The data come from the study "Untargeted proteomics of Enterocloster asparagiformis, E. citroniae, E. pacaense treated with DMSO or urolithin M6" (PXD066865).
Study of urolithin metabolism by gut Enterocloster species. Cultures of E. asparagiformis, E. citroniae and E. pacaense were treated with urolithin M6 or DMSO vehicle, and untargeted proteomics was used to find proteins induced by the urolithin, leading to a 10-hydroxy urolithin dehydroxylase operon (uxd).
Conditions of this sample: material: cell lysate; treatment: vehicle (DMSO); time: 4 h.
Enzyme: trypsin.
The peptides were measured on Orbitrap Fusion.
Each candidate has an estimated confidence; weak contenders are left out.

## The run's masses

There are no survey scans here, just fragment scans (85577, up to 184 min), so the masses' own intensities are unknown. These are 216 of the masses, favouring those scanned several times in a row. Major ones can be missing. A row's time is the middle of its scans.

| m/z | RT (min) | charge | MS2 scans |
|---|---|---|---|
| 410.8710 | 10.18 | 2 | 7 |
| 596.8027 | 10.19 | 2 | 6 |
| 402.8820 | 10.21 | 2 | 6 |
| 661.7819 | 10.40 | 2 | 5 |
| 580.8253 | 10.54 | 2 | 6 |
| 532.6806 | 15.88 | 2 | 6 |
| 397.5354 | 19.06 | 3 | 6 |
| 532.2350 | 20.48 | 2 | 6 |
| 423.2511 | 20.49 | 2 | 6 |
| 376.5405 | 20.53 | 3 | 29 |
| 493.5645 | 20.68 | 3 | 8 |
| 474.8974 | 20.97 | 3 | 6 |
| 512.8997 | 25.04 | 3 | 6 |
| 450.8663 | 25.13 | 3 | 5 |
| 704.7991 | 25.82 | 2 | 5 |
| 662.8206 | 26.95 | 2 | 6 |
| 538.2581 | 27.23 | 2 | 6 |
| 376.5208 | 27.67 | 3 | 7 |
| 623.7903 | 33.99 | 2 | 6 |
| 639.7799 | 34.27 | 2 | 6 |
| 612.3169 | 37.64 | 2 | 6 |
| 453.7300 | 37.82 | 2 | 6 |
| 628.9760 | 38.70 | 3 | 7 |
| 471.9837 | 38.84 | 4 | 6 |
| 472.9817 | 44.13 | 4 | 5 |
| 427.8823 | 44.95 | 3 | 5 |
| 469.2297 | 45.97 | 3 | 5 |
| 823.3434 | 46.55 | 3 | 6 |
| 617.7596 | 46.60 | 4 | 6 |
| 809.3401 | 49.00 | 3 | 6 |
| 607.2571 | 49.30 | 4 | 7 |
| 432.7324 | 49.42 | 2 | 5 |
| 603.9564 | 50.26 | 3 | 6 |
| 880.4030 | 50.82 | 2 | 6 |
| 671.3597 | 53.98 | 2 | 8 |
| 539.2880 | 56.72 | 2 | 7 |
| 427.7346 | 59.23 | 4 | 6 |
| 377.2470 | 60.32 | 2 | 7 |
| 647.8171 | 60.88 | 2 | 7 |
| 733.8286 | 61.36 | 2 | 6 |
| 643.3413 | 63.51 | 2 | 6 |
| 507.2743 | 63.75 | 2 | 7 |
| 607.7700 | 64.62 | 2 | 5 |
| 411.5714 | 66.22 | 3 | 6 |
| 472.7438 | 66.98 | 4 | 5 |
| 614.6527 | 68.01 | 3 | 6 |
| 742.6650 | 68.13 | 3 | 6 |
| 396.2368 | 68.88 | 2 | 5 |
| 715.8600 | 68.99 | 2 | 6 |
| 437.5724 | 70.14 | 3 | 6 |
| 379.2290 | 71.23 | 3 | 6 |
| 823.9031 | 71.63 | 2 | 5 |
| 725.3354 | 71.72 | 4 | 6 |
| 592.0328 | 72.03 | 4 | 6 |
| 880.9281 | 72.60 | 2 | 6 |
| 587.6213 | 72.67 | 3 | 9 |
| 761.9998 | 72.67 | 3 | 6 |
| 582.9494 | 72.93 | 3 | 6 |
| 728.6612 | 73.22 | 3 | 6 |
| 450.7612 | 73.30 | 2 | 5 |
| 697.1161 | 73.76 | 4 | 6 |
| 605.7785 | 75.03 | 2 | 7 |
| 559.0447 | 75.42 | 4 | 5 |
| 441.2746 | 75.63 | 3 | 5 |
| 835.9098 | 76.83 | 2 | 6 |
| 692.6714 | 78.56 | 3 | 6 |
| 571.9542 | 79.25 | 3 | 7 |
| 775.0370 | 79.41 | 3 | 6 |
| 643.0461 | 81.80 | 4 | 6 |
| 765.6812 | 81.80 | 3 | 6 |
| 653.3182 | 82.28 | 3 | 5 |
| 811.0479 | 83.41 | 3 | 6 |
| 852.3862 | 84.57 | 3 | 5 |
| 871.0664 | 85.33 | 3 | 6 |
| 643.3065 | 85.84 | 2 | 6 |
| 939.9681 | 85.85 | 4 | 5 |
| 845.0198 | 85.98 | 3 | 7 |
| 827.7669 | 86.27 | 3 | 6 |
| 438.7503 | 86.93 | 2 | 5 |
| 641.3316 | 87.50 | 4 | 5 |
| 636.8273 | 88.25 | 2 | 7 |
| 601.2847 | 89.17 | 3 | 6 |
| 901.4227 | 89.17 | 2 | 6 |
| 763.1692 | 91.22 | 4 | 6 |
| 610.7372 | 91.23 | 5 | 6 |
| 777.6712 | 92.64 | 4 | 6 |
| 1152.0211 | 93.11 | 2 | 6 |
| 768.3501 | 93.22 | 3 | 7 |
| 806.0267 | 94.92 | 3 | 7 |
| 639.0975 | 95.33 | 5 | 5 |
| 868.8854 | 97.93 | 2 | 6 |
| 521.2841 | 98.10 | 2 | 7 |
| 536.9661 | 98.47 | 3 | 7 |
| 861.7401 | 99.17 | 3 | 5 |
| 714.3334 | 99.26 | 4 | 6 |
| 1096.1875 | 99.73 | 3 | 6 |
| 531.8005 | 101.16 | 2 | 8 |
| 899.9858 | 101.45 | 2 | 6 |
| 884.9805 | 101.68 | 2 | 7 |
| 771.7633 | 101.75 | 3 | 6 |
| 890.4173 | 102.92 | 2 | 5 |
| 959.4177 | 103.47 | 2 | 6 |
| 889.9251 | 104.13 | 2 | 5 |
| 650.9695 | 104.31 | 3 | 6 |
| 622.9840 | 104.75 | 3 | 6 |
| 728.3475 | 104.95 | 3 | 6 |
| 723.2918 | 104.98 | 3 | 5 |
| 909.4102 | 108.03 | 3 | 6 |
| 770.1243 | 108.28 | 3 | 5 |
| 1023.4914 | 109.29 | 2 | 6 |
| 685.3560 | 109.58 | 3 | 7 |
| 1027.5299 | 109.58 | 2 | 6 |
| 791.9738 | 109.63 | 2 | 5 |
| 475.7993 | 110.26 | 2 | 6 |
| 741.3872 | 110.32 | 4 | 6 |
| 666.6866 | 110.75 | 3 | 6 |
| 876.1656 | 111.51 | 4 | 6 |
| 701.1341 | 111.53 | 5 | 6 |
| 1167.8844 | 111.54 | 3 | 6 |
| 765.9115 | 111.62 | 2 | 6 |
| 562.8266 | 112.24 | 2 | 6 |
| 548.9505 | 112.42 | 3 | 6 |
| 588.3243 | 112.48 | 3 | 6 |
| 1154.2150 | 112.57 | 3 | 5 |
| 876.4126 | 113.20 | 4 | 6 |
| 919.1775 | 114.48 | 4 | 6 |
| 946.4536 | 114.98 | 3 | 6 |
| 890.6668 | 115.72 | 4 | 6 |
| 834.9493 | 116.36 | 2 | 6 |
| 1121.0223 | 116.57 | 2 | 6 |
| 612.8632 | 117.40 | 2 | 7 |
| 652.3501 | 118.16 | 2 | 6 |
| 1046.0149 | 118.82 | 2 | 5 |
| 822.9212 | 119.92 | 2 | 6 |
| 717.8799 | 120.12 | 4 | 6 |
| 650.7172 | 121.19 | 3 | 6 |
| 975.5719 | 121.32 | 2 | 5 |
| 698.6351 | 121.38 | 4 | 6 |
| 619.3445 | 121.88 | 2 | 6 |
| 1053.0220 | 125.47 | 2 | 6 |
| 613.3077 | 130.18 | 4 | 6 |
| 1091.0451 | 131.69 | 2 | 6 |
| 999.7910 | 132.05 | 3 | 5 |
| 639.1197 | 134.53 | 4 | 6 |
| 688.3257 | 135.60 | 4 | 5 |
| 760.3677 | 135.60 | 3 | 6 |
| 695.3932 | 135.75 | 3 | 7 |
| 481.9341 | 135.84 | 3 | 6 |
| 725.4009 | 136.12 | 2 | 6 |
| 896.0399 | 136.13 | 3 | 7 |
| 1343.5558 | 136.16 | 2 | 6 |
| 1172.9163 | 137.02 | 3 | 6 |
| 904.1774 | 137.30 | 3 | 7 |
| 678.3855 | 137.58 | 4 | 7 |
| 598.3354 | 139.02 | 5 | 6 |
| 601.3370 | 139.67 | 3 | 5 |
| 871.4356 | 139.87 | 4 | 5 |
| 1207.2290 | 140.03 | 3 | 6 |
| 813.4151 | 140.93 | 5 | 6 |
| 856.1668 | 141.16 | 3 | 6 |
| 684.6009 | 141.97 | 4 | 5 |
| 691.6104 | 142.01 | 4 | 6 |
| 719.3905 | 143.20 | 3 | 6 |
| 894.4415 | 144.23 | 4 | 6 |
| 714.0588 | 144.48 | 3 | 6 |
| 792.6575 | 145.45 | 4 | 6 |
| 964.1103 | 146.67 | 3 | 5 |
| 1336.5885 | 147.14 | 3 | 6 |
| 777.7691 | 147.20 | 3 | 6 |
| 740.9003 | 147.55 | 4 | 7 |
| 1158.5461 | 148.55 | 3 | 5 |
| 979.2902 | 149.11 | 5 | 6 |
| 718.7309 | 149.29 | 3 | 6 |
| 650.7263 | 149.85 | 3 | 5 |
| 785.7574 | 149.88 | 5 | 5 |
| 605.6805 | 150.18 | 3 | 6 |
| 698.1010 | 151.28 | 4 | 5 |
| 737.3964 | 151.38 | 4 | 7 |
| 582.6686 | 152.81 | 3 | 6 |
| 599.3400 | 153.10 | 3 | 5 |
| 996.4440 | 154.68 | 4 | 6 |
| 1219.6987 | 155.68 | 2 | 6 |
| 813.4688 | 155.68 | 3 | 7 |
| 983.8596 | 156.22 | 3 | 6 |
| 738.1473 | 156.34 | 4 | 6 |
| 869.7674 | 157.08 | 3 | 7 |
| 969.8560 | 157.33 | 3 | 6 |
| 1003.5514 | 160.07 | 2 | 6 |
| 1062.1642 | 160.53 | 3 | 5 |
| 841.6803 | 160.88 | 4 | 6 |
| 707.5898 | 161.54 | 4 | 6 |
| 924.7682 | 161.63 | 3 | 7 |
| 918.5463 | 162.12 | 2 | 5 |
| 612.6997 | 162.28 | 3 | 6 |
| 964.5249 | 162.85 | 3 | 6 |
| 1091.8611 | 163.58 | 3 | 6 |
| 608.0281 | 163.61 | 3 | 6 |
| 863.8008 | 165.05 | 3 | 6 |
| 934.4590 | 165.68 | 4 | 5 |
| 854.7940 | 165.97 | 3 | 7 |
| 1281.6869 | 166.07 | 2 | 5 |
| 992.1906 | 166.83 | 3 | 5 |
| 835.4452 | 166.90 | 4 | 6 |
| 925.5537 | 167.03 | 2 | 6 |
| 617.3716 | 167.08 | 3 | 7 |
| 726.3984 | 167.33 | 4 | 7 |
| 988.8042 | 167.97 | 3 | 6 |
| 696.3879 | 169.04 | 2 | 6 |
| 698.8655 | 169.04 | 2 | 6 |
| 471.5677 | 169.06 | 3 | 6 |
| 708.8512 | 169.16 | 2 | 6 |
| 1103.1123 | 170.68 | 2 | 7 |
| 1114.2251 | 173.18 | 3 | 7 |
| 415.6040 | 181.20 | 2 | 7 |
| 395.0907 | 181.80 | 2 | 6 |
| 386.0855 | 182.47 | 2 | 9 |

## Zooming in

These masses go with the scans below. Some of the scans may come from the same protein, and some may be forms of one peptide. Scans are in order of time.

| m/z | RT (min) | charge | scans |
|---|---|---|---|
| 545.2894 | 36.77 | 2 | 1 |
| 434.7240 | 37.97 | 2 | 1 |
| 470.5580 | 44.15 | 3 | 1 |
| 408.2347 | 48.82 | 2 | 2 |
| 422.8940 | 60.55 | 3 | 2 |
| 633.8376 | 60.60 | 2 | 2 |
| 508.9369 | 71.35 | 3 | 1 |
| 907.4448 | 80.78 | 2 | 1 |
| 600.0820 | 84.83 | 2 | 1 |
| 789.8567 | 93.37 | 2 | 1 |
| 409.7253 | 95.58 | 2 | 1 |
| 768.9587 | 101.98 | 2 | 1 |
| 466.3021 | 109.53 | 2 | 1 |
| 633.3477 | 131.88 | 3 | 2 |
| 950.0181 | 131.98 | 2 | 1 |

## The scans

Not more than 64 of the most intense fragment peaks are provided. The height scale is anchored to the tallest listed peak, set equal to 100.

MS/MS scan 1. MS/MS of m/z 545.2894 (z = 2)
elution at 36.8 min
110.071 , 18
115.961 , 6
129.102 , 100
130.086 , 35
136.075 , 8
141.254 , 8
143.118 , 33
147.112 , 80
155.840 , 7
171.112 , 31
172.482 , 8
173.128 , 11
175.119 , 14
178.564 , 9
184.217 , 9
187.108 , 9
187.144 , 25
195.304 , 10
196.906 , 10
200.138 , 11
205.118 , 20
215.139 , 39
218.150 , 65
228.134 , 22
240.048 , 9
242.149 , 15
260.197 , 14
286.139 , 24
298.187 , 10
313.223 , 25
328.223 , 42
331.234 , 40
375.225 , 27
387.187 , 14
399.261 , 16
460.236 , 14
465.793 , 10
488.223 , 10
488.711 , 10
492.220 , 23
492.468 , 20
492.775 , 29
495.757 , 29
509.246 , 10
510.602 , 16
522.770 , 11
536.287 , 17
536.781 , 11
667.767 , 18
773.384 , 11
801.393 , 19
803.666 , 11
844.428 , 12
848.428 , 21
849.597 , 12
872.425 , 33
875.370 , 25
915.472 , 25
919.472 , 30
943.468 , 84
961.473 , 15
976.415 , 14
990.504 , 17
Peak annotations: {"y1-H2O": 129.102, "y1-NH3": 130.086, "a2": 143.118, "y1": 147.112, "b2": 171.112, "y2-H2O": 200.138, "y2": 218.150, "b3": 242.149, "y8(2+)": 460.236, "y9(2+)": 495.757, "precursor-H2O(2+)": 536.287, "precursor-NH3(2+)": 536.781, "b7": 801.393, "a8": 844.428, "y7": 848.428, "b8": 872.425, "a9": 915.472, "y8": 919.472, "b9": 943.468, "y9": 990.504}
Assignment: VAALREC[+58.0055]AAK
Confidence: 0.90
Protein: Glutamine--fructose-6-phosphate aminotransferase [isomerizing] (glmS, C0D9W7, [Clostridium] asparagiforme)

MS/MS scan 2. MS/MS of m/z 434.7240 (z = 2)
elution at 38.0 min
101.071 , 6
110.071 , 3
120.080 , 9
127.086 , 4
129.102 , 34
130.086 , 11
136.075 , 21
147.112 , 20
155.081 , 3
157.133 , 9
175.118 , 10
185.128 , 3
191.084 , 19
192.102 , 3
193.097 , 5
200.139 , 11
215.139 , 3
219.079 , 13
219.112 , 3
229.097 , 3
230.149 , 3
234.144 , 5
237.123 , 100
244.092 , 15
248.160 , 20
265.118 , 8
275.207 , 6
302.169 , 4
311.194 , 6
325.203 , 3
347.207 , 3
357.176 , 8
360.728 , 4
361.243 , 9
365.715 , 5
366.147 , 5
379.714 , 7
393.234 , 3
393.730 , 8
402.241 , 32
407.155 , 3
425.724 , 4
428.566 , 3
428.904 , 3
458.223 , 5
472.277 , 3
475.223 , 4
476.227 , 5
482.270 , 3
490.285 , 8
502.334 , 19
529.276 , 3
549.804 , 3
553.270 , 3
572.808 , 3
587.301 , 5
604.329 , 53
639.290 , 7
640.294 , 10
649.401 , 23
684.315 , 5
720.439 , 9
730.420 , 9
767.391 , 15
Peak annotations: {"y1-H2O": 129.102, "y1-NH3": 130.086, "imm Y": 136.075, "y1": 147.112, "internal IT": 215.139, "y2-H2O": 230.149, "a2": 237.123, "internal NE": 244.092, "y2": 248.160, "b2": 265.118, "internal NEI": 357.176, "y3": 361.243, "internal YNE": 407.155, "internal NEIT": 458.223, "y4-H2O": 472.277, "y4": 490.285, "y5-NH3": 587.301, "y5": 604.329, "y6": 767.391}
Assignment: TYNEITK
Confidence: 0.99
Protein: Endosialidase (ABID13_000146, A0A3E2VFE1, Enterocloster citroniae)

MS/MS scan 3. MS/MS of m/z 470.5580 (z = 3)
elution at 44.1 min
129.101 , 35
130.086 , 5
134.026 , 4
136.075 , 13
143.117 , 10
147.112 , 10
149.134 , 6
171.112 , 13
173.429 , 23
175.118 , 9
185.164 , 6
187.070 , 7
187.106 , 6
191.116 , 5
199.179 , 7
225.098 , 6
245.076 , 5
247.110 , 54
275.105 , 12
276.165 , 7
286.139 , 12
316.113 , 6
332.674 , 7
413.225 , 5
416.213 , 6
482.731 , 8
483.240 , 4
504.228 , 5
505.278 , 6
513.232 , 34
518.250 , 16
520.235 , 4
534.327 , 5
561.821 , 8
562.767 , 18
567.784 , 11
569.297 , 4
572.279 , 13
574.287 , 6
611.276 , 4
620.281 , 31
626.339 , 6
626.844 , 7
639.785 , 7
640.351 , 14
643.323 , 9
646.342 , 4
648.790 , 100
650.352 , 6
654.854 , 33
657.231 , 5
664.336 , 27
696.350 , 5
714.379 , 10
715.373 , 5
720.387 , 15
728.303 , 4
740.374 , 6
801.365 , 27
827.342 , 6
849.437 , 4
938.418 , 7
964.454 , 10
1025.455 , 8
Peak annotations: {"a2": 143.117, "b2": 171.112, "y1": 175.118, "internal VS": 187.106, "internal SH": 225.098, "y2": 276.165, "b3": 286.139, "y3": 413.225, "y9-H2O(2+)": 504.228, "y9(2+)": 513.232, "y10(2+)": 562.767, "y11-H2O(2+)": 611.276, "y11(2+)": 620.281, "y12-H2O(2+)": 639.785, "y6": 640.351, "y12(2+)": 648.790, "y7": 801.365, "b8": 827.342, "y8": 938.418, "y9": 1025.455}
Assignment: LGDVSHC[+58.0055]GIGHTR
Confidence: 0.90
Protein: Glutamine--fructose-6-phosphate aminotransferase [isomerizing] (glmS, C0D9W7, [Clostridium] asparagiforme)

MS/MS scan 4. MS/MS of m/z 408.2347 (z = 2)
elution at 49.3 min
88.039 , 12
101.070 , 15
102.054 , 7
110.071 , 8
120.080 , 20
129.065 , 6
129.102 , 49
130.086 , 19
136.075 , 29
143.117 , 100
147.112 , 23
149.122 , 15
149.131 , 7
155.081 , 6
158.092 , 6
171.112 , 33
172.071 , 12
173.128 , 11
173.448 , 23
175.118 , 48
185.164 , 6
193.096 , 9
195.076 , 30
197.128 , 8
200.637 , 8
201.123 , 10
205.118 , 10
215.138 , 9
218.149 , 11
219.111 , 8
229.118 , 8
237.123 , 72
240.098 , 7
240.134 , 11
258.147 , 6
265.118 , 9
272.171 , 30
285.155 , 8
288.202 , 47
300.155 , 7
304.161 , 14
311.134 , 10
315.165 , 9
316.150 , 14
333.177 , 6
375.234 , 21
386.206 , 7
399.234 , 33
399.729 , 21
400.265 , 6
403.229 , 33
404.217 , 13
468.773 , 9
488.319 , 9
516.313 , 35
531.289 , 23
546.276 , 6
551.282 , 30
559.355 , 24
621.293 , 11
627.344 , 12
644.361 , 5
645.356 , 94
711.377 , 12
Peak annotations: {"imm E": 102.054, "a2": 143.117, "y1-NH3": 158.092, "b2": 171.112, "y1": 175.118, "b3": 300.155, "y2": 304.161, "y3-NH3": 386.206, "precursor-H2O(2+)": 399.234, "y3": 403.229, "y4": 516.313, "y5-H2O": 627.344, "y5": 645.356}
Assignment: AVEIVER
Confidence: 0.75
Other possibilities: other (confidence 0.25)
Protein: Ferredoxin (CLOSTASPAR_04868, C0D6H1, [Clostridium] asparagiforme), if the peptide is right

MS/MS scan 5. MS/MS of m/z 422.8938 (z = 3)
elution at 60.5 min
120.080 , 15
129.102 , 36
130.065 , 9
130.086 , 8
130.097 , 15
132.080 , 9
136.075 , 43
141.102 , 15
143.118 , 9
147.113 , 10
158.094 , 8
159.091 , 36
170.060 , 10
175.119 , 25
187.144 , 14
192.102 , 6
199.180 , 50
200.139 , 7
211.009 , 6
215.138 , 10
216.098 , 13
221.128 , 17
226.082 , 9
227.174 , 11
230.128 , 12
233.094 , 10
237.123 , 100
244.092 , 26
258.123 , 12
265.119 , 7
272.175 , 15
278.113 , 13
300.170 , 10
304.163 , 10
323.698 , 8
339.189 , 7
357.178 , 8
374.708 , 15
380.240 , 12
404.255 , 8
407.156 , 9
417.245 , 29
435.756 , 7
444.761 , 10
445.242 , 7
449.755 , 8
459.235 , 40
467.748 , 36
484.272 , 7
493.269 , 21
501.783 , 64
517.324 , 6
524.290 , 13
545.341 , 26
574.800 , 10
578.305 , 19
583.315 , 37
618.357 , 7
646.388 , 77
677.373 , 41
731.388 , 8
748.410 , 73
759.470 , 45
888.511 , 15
Relative to scan 2, the neutral mass is about 398.23 Da heavier. Recurring here: that scan's b2. Shifted by that mass: scan 2's y1 to 545.341 (y4 here), y2 to 646.388 (y5 here), y3 to 759.470 (y6 here), y4 to 888.511 (y7 here).
Peak annotations: {"imm Y": 136.075, "y1-NH3": 158.094, "y1": 175.119, "internal IT-CO": 187.144, "internal IT": 215.138, "internal NE-CO": 216.098, "internal NE-H2O": 226.082, "a2": 237.123, "internal NE": 244.092, "b2": 265.119, "internal YN": 278.113, "y2": 304.163, "y5(2+)": 323.698, "internal NEI": 357.178, "y6(2+)": 380.240, "internal YNE": 407.156, "y3": 417.245, "y7-H2O(2+)": 435.756, "y7(2+)": 444.761, "y8-NH3(2+)": 493.269, "y8(2+)": 501.783, "y4": 545.341, "y9-NH3(2+)": 574.800, "y9(2+)": 583.315, "y5": 646.388, "y6": 759.470, "y7": 888.511}
Assignment: TYNEITKLER
Confidence: 0.99
Protein: Endosialidase (ABID13_000146, A0A3E2VFE1, Enterocloster citroniae)

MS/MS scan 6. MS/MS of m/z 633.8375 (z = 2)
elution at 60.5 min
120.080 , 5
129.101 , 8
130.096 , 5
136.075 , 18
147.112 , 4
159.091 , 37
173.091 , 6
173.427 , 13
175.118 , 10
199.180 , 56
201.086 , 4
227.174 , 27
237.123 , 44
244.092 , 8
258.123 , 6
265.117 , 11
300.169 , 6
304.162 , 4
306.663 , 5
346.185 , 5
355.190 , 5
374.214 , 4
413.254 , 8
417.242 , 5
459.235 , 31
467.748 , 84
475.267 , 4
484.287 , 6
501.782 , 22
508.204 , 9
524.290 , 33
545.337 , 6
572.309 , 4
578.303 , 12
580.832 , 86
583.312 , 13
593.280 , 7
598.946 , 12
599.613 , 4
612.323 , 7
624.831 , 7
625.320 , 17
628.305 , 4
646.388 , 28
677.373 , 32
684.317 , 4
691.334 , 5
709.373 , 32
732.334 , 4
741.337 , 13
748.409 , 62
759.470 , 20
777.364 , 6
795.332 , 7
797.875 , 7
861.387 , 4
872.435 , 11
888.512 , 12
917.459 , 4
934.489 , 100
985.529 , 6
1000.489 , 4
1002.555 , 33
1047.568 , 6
Same neutral mass as scan 5, in a different charge state and at about the same time. The peaks in common include that scan's y2, y3, y4, y5, y6, y7, y8(2+) and y9(2+).
Peak annotations: {"imm Y": 136.075, "y1": 175.118, "a2": 237.123, "b2": 265.117, "y2": 304.162, "y3": 417.242, "y8(2+)": 501.782, "b4": 508.204, "y4": 545.337, "y9(2+)": 583.312, "precursor-H2O(2+)": 624.831, "precursor-NH3(2+)": 625.320, "y5": 646.388, "y6": 759.470, "y7": 888.512, "y8-NH3": 985.529, "y8": 1002.555}
Assignment: TYNEITKLER
Confidence: 0.99
Protein: Endosialidase (ABID13_000146, A0A3E2VFE1, Enterocloster citroniae)

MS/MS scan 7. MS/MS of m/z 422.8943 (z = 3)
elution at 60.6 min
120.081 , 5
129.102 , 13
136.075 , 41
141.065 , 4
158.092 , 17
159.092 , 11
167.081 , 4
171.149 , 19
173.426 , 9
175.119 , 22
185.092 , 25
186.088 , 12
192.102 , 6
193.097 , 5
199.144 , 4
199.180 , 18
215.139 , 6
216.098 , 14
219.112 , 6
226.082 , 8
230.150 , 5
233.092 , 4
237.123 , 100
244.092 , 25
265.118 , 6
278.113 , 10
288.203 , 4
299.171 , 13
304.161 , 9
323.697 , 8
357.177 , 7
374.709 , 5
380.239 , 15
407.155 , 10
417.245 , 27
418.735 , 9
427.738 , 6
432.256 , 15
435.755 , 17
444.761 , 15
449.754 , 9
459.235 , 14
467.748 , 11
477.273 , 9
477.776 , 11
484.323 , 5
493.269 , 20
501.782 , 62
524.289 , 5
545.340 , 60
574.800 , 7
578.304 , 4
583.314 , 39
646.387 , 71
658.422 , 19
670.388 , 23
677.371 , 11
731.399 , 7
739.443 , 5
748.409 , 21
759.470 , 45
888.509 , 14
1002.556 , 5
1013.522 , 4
Same neutral mass as scan 6, at another charge and at about the same time. The peaks in common include that scan's y3, y4, y5, y6, y7, y8, y8(2+) and y9(2+).
Peak annotations: {"imm Y": 136.075, "y1-NH3": 158.092, "y1": 175.119, "internal IT": 215.139, "internal NE-CO": 216.098, "internal NE-H2O": 226.082, "internal TK": 230.150, "a2": 237.123, "internal NE": 244.092, "b2": 265.118, "internal YN": 278.113, "y2": 304.161, "y5(2+)": 323.697, "internal NEI": 357.177, "y6(2+)": 380.239, "internal YNE": 407.155, "y3": 417.245, "y7-H2O(2+)": 435.755, "y7(2+)": 444.761, "y8-NH3(2+)": 493.269, "y8(2+)": 501.782, "y4": 545.340, "y9-NH3(2+)": 574.800, "y9(2+)": 583.314, "y5": 646.387, "y6": 759.470, "y7": 888.509, "y8": 1002.556}
Assignment: TYNEITKLER
Confidence: 0.99
Protein: Endosialidase (ABID13_000146, A0A3E2VFE1, Enterocloster citroniae)

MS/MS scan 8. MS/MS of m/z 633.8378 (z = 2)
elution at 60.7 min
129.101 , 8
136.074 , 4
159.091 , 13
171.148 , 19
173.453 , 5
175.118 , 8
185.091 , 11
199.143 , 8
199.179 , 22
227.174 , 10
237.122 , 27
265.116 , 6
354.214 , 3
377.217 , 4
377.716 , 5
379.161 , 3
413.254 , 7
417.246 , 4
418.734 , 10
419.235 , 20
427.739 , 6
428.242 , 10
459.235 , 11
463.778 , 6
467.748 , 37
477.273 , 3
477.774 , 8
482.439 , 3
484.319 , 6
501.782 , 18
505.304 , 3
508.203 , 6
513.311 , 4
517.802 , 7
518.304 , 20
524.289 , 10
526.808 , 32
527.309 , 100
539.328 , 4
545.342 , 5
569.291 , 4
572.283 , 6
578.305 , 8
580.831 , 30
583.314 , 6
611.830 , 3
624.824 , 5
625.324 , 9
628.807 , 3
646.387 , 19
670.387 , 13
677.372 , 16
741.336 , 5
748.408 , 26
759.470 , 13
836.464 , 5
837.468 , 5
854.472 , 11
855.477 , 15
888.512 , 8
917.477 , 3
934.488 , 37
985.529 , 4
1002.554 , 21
Same neutral mass as scan 7, in a different charge state and at about the same time. Recurring here: scan 7's y3, y4, y5, y6, y7, y8, y8(2+) and y9(2+).
Peak annotations: {"imm Y": 136.074, "y1": 175.118, "a2": 237.122, "b2": 265.116, "b3": 379.161, "y3": 417.246, "y8(2+)": 501.782, "b4": 508.203, "y4": 545.342, "y9(2+)": 583.314, "precursor-H2O(2+)": 624.824, "precursor-NH3(2+)": 625.324, "y5": 646.387, "y6": 759.470, "y7": 888.512, "y8-NH3": 985.529, "y8": 1002.554}
Assignment: TYNEITKLER
Confidence: 0.99
Protein: Endosialidase (ABID13_000146, A0A3E2VFE1, Enterocloster citroniae)

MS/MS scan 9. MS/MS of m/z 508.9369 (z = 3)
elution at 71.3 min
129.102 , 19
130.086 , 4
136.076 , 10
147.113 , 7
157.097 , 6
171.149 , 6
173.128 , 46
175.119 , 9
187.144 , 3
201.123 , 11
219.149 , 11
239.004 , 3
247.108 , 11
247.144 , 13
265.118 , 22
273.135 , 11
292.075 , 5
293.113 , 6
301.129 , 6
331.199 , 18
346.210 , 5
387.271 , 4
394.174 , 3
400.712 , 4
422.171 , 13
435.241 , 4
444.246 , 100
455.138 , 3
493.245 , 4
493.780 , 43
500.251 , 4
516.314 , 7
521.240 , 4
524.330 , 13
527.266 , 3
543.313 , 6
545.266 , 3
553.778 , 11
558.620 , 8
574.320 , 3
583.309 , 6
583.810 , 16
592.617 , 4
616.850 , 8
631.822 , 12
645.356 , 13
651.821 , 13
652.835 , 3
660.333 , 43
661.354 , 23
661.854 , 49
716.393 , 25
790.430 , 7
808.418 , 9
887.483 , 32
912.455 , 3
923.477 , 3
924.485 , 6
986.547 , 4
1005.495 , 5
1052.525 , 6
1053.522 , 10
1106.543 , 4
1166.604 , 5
Peak annotations: {"imm Y": 136.076, "y1": 175.119, "a2": 265.118, "b2": 293.113, "y5(2+)": 331.199, "internal FVV": 346.210, "y3": 387.271, "b3-H2O": 422.171, "y7-H2O(2+)": 435.241, "y7(2+)": 444.246, "y8(2+)": 493.780, "b4-H2O": 521.240, "y4": 524.330, "y9(2+)": 543.313, "y10(2+)": 616.850, "y6": 790.430, "y7": 887.483, "y8": 986.547}
Assignment: EYFVVPEHHIVR
Confidence: 0.99
Protein: Glutamine--fructose-6-phosphate aminotransferase [isomerizing] (glmS, C0D9W7, [Clostridium] asparagiforme)

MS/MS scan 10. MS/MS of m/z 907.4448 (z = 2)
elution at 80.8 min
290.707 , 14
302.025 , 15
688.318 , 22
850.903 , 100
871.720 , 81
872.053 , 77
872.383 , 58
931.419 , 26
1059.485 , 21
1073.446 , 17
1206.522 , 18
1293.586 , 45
Peak annotations: {"y14-NH3(2+)": 688.318, "y18(2+)": 850.903, "y10": 931.419, "y11": 1059.485, "y13": 1293.586}
Assignment: IPGGPVSFQDQAEAGGAGR
Confidence: 0.60
Other possibilities: other (confidence 0.40)
Protein: UVR domain-containing protein (CLOSTASPAR_03186, C0D1P7, [Clostridium] asparagiforme), if the peptide is right

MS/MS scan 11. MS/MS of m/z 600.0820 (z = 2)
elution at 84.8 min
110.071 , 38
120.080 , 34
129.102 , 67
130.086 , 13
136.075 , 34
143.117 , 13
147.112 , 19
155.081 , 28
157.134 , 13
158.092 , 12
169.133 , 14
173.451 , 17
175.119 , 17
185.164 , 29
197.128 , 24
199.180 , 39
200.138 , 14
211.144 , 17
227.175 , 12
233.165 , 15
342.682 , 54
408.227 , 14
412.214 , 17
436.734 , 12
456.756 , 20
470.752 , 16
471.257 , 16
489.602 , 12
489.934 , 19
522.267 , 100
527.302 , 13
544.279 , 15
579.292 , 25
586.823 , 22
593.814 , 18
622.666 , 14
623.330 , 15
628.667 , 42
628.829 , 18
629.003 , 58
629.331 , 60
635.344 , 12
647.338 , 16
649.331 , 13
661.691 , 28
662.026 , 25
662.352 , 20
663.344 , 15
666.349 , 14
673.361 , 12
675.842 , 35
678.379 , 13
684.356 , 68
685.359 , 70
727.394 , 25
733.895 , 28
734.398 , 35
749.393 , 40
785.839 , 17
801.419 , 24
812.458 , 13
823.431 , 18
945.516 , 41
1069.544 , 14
Peak annotations: none
Assignment: unknown

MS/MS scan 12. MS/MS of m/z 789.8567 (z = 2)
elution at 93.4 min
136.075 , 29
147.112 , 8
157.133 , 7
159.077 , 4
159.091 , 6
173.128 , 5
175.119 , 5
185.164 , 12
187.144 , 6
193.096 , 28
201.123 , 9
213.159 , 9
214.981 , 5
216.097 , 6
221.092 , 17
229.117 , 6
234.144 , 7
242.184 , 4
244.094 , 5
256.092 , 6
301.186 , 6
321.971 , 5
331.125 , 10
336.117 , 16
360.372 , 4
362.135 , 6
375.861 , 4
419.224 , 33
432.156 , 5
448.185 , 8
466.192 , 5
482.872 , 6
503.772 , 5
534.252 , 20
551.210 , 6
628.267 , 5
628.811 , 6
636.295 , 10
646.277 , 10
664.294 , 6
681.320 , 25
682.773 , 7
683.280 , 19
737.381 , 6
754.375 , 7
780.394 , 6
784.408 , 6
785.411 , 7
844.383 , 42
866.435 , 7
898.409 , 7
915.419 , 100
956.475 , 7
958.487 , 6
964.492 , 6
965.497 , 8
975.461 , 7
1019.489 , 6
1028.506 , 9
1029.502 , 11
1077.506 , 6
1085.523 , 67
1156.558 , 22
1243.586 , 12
Peak annotations: {"imm Y": 136.075, "y1": 147.112, "internal SA": 159.077, "a2": 193.096, "internal QS": 216.097, "b2": 221.092, "y2": 234.144, "internal DSAG": 331.125, "b3": 336.117, "y4": 419.224, "internal FDGQ": 448.185, "y5": 534.252, "b6": 551.210, "a7": 636.295, "b7-H2O": 646.277, "b7": 664.294, "y6": 681.320, "y7": 844.383, "y8": 915.419, "y9": 1028.506, "y9+i": 1029.502, "y10": 1085.523, "y11": 1156.558, "y12": 1243.586}
Assignment: GYDSAGIAYFDGQSK
Confidence: 0.99
Protein: Glutamine--fructose-6-phosphate aminotransferase [isomerizing] (glmS, C0D9W7, [Clostridium] asparagiforme)

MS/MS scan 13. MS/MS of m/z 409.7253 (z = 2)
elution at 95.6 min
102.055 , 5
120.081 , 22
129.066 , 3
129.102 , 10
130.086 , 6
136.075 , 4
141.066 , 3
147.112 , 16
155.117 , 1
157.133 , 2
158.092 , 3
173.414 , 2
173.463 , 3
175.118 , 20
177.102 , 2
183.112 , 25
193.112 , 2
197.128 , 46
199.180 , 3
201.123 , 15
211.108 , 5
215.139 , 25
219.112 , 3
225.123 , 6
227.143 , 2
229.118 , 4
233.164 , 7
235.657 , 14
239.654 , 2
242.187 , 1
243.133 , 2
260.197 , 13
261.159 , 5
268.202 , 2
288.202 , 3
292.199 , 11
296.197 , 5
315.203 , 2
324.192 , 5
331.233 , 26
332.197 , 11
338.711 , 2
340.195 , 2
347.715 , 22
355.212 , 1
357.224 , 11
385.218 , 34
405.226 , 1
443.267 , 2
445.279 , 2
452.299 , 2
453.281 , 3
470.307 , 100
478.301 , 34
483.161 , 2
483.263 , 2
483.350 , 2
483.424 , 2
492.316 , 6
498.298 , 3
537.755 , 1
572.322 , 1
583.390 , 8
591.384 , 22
Peak annotations: none
Assignment: unidentified

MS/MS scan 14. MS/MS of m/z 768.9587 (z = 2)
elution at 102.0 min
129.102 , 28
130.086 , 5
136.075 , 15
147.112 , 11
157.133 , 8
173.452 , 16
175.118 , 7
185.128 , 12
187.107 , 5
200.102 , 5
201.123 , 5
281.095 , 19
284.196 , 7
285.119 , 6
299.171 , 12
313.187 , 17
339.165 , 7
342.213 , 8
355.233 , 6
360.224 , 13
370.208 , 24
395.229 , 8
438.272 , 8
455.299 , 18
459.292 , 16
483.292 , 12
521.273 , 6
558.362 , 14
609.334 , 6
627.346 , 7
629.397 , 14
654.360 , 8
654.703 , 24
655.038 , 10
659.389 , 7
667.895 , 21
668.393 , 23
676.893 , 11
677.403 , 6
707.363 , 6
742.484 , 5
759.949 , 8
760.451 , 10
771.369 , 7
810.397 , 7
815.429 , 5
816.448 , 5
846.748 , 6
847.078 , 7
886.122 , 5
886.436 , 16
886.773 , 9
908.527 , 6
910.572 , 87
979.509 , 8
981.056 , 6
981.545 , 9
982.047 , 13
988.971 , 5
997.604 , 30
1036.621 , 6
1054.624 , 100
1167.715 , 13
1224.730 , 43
Peak annotations: {"y1-H2O": 129.102, "y1-NH3": 130.086, "y1": 147.112, "a2": 157.133, "b2": 185.128, "internal AQ": 200.102, "internal LAV": 284.196, "internal QGL": 299.171, "b3": 313.187, "y3-H2O": 342.213, "internal ALAV": 355.233, "y3": 360.224, "b4": 370.208, "a5": 455.299, "y4": 459.292, "b5": 483.292, "y5": 558.362, "b7-H2O": 609.334, "b7": 627.346, "y6": 629.397, "y14-H2O(2+)": 667.895, "y14-H2O(2+)+i": 668.393, "y14(2+)": 676.893, "y7": 742.484, "precursor-H2O(2+)": 759.949, "precursor-NH3(2+)": 760.451, "b10": 908.527, "y9": 910.572, "y10": 997.604, "y11-H2O": 1036.621, "y11": 1054.624, "y12": 1167.715, "y13": 1224.730}
Assignment: LAQGLGSPALAVVNVK
Confidence: 0.99
Protein: Glutamine--fructose-6-phosphate aminotransferase [isomerizing] (glmS, C0D9W7, [Clostridium] asparagiforme)

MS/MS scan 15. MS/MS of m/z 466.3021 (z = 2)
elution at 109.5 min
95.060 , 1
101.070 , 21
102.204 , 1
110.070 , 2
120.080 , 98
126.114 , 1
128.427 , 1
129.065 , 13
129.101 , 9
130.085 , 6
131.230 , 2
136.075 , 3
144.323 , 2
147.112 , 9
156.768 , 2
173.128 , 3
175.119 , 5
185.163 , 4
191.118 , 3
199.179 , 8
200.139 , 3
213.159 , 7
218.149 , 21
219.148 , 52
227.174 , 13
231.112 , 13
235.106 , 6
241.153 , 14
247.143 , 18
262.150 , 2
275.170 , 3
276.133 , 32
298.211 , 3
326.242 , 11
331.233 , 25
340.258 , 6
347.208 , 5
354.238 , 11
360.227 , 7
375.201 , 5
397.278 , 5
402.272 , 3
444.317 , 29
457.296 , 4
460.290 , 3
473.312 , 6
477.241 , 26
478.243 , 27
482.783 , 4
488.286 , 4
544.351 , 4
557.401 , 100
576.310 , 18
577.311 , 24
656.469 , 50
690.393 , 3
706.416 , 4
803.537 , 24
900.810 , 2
Peak annotations: {"a2": 101.070, "imm F": 120.080, "b2": 129.065, "y1-H2O": 129.101, "y1-NH3": 130.085, "y1": 147.112, "internal VI-CO": 185.163, "internal IL-CO": 199.179, "y2-H2O": 200.139, "internal VI": 213.159, "y2": 218.149, "internal FV-CO": 219.148, "internal IL": 227.174, "internal FV": 247.143, "b3": 276.133, "internal LLA": 298.211, "internal VIL": 326.242, "y3": 331.233, "internal ILL": 340.258, "a4": 347.208, "internal FVI": 360.227, "b4": 375.201, "y7(2+)": 402.272, "y4": 444.317, "precursor-H2O(2+)": 457.296, "a5": 460.290, "internal FVIL": 473.312, "b5": 488.286, "y5": 557.401, "y6": 656.469, "y7": 803.537}
Assignment: GAFVILLAK
Confidence: 0.99
Protein: Glutamine--fructose-6-phosphate aminotransferase [isomerizing] (glmS, C0D9W7, [Clostridium] asparagiforme)

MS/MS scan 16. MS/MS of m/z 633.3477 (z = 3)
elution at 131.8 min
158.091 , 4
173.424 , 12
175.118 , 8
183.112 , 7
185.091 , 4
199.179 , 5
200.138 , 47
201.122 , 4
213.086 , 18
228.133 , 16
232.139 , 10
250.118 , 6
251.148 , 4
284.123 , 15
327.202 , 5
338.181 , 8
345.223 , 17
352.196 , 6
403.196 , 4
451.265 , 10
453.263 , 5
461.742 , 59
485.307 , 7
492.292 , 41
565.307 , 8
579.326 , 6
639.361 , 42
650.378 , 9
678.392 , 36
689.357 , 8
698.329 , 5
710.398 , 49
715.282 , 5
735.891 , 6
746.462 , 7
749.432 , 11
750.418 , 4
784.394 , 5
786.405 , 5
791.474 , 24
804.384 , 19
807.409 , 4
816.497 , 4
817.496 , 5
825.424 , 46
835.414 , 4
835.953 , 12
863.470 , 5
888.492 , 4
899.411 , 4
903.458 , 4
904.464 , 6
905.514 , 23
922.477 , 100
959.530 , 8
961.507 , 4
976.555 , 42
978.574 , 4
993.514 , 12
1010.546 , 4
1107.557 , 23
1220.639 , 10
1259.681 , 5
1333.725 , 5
Peak annotations: {"y1-NH3": 158.091, "y1": 175.118, "internal VT-H2O": 183.112, "internal PD-CO": 185.091, "a2": 200.138, "internal VT": 201.122, "internal PD": 213.086, "b2": 228.133, "y2": 232.139, "internal HL": 251.148, "internal APD": 284.123, "b3": 327.202, "internal VTH": 338.181, "y3": 345.223, "internal THL": 352.196, "internal LVTH": 451.265, "b8(2+)": 453.263, "y8(2+)": 461.742, "y4": 492.292, "b5": 565.307, "y5": 639.361, "b6": 678.392, "y6": 710.398, "y13(2+)": 735.891, "b7": 791.474, "y7-H2O": 807.409, "y7": 825.424, "y15(2+)": 835.953, "b8-NH3": 888.492, "y8-H2O": 904.464, "b8": 905.514, "y8": 922.477, "b9-NH3": 959.530, "b9": 976.555, "y9": 993.514, "y10": 1107.557, "y11": 1220.639, "b12": 1259.681, "y12": 1333.725}
Assignment: NLVTHLINAPDAFFIGR
Confidence: 0.99
Protein: Glutamine--fructose-6-phosphate aminotransferase [isomerizing] (glmS, C0D9W7, [Clostridium] asparagiforme)

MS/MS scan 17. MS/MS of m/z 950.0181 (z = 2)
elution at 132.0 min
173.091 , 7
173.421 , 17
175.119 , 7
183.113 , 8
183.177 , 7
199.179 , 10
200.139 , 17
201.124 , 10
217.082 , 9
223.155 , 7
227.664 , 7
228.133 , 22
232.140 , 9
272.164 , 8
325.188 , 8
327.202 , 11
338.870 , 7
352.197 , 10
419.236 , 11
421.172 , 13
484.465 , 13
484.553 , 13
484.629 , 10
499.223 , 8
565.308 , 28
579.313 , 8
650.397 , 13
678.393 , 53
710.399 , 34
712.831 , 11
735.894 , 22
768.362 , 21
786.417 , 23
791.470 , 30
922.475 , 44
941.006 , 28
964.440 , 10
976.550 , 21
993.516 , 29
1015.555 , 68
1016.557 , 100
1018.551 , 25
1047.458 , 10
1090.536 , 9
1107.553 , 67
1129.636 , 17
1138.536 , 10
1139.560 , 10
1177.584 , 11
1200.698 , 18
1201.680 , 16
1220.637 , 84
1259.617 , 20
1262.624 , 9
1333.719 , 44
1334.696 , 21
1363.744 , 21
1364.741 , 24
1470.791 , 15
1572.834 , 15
Peak annotations: {"y1": 175.119, "internal VT-H2O": 183.113, "a2": 200.139, "internal VT": 201.124, "b2": 228.133, "y2": 232.140, "b3": 327.202, "internal THL": 352.197, "b5": 565.308, "a6": 650.397, "b6": 678.393, "y6": 710.399, "y13(2+)": 735.894, "y14(2+)": 786.417, "b7": 791.470, "y8": 922.475, "precursor-NH3(2+)": 941.006, "b9": 976.550, "y9": 993.516, "y10-NH3": 1090.536, "y10": 1107.553, "y11": 1220.637, "y12": 1333.719, "y13": 1470.791}
Assignment: NLVTHLINAPDAFFIGR picked at isotope +1
Confidence: 0.99
Protein: Glutamine--fructose-6-phosphate aminotransferase [isomerizing] (glmS, C0D9W7, [Clostridium] asparagiforme)

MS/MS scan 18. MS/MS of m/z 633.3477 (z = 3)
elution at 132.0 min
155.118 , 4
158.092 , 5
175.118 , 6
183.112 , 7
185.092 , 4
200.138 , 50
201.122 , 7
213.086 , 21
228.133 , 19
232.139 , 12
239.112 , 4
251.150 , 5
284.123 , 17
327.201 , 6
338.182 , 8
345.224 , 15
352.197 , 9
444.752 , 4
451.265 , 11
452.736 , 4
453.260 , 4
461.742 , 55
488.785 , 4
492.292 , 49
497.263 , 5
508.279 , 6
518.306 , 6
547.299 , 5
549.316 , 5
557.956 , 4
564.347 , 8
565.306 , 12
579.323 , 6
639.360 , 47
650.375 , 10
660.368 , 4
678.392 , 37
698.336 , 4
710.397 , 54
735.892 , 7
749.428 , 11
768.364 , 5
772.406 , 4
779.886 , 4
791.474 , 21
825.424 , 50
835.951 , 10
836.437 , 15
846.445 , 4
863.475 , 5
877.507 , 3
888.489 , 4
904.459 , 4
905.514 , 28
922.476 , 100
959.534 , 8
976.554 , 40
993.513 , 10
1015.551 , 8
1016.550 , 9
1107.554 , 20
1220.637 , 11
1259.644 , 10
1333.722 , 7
The same precursor as scan 16 and at about the same time. Shared peaks include scan 16's y8, y8(2+), y9, y10, y11, y12, y13(2+) and y15(2+).
Peak annotations: {"y1-NH3": 158.092, "y1": 175.118, "internal VT-H2O": 183.112, "internal PD-CO": 185.092, "a2": 200.138, "internal VT": 201.122, "internal PD": 213.086, "b2": 228.133, "y2": 232.139, "internal TH": 239.112, "internal HL": 251.150, "internal APD": 284.123, "b3": 327.201, "internal VTH": 338.182, "y3": 345.224, "internal THL": 352.197, "b8-NH3(2+)": 444.752, "internal LVTH": 451.265, "y8-H2O(2+)": 452.736, "b8(2+)": 453.260, "y8(2+)": 461.742, "b9(2+)": 488.785, "y4": 492.292, "y9(2+)": 497.263, "b5-H2O": 547.299, "b5": 565.306, "y5": 639.360, "b6": 678.392, "y6": 710.397, "y13(2+)": 735.892, "b7": 791.474, "y7": 825.424, "y15(2+)": 835.951, "b8-NH3": 888.489, "y8-H2O": 904.459, "b8": 905.514, "y8": 922.476, "b9-NH3": 959.534, "b9": 976.554, "y9": 993.513, "y10": 1107.554, "y11": 1220.637, "y12": 1333.722}
Assignment: NLVTHLINAPDAFFIGR
Confidence: 0.99
Protein: Glutamine--fructose-6-phosphate aminotransferase [isomerizing] (glmS, C0D9W7, [Clostridium] asparagiforme)

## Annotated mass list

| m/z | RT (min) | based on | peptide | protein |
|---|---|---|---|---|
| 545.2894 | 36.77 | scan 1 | VAALREC[+58.0055]AAK | glmS |
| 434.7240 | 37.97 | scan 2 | TYNEITK | Endosialidase (A0A3E2VFE1) |
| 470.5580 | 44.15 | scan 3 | LGDVSHC[+58.0055]GIGHTR | glmS |
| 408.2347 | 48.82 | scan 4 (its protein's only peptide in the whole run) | AVEIVER (uncertain) | Ferredoxin (C0D6H1), if the peptide is right (rests on one peptide) |
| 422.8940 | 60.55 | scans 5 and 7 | TYNEITKLER | Endosialidase (A0A3E2VFE1) |
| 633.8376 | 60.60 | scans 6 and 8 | TYNEITKLER | Endosialidase (A0A3E2VFE1) |
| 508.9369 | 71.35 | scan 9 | EYFVVPEHHIVR | glmS |
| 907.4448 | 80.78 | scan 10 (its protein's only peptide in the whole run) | IPGGPVSFQDQAEAGGAGR (uncertain) | UVR domain-containing protein (C0D1P7), if the peptide is right (rests on one peptide) |
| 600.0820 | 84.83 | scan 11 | no label | - |
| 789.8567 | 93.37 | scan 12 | GYDSAGIAYFDGQSK | glmS |
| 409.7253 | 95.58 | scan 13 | no label | - |
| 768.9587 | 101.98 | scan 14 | LAQGLGSPALAVVNVK | glmS |
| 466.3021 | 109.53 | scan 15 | GAFVILLAK | glmS |
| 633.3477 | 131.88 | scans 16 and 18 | NLVTHLINAPDAFFIGR | glmS |
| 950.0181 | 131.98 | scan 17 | NLVTHLINAPDAFFIGR picked at isotope +1 | glmS |

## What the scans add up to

- Scans 1, 3, 9, 12, 14, 15, 16, 17 and 18: 7 peptides of Glutamine--fructose-6-phosphate aminotransferase [isomerizing] (glmS, C0D9W7, [Clostridium] asparagiforme). These scans cover residues 28-42, 52-74, 203-214, 361-376, 456-472 and 540-548 of its 608 residues.
- Scans 2, 5, 6, 7 and 8: 2 peptides of Endosialidase (ABID13_000146, A0A3E2VFE1, Enterocloster citroniae). These scans cover residues 43-52 of its 138 residues.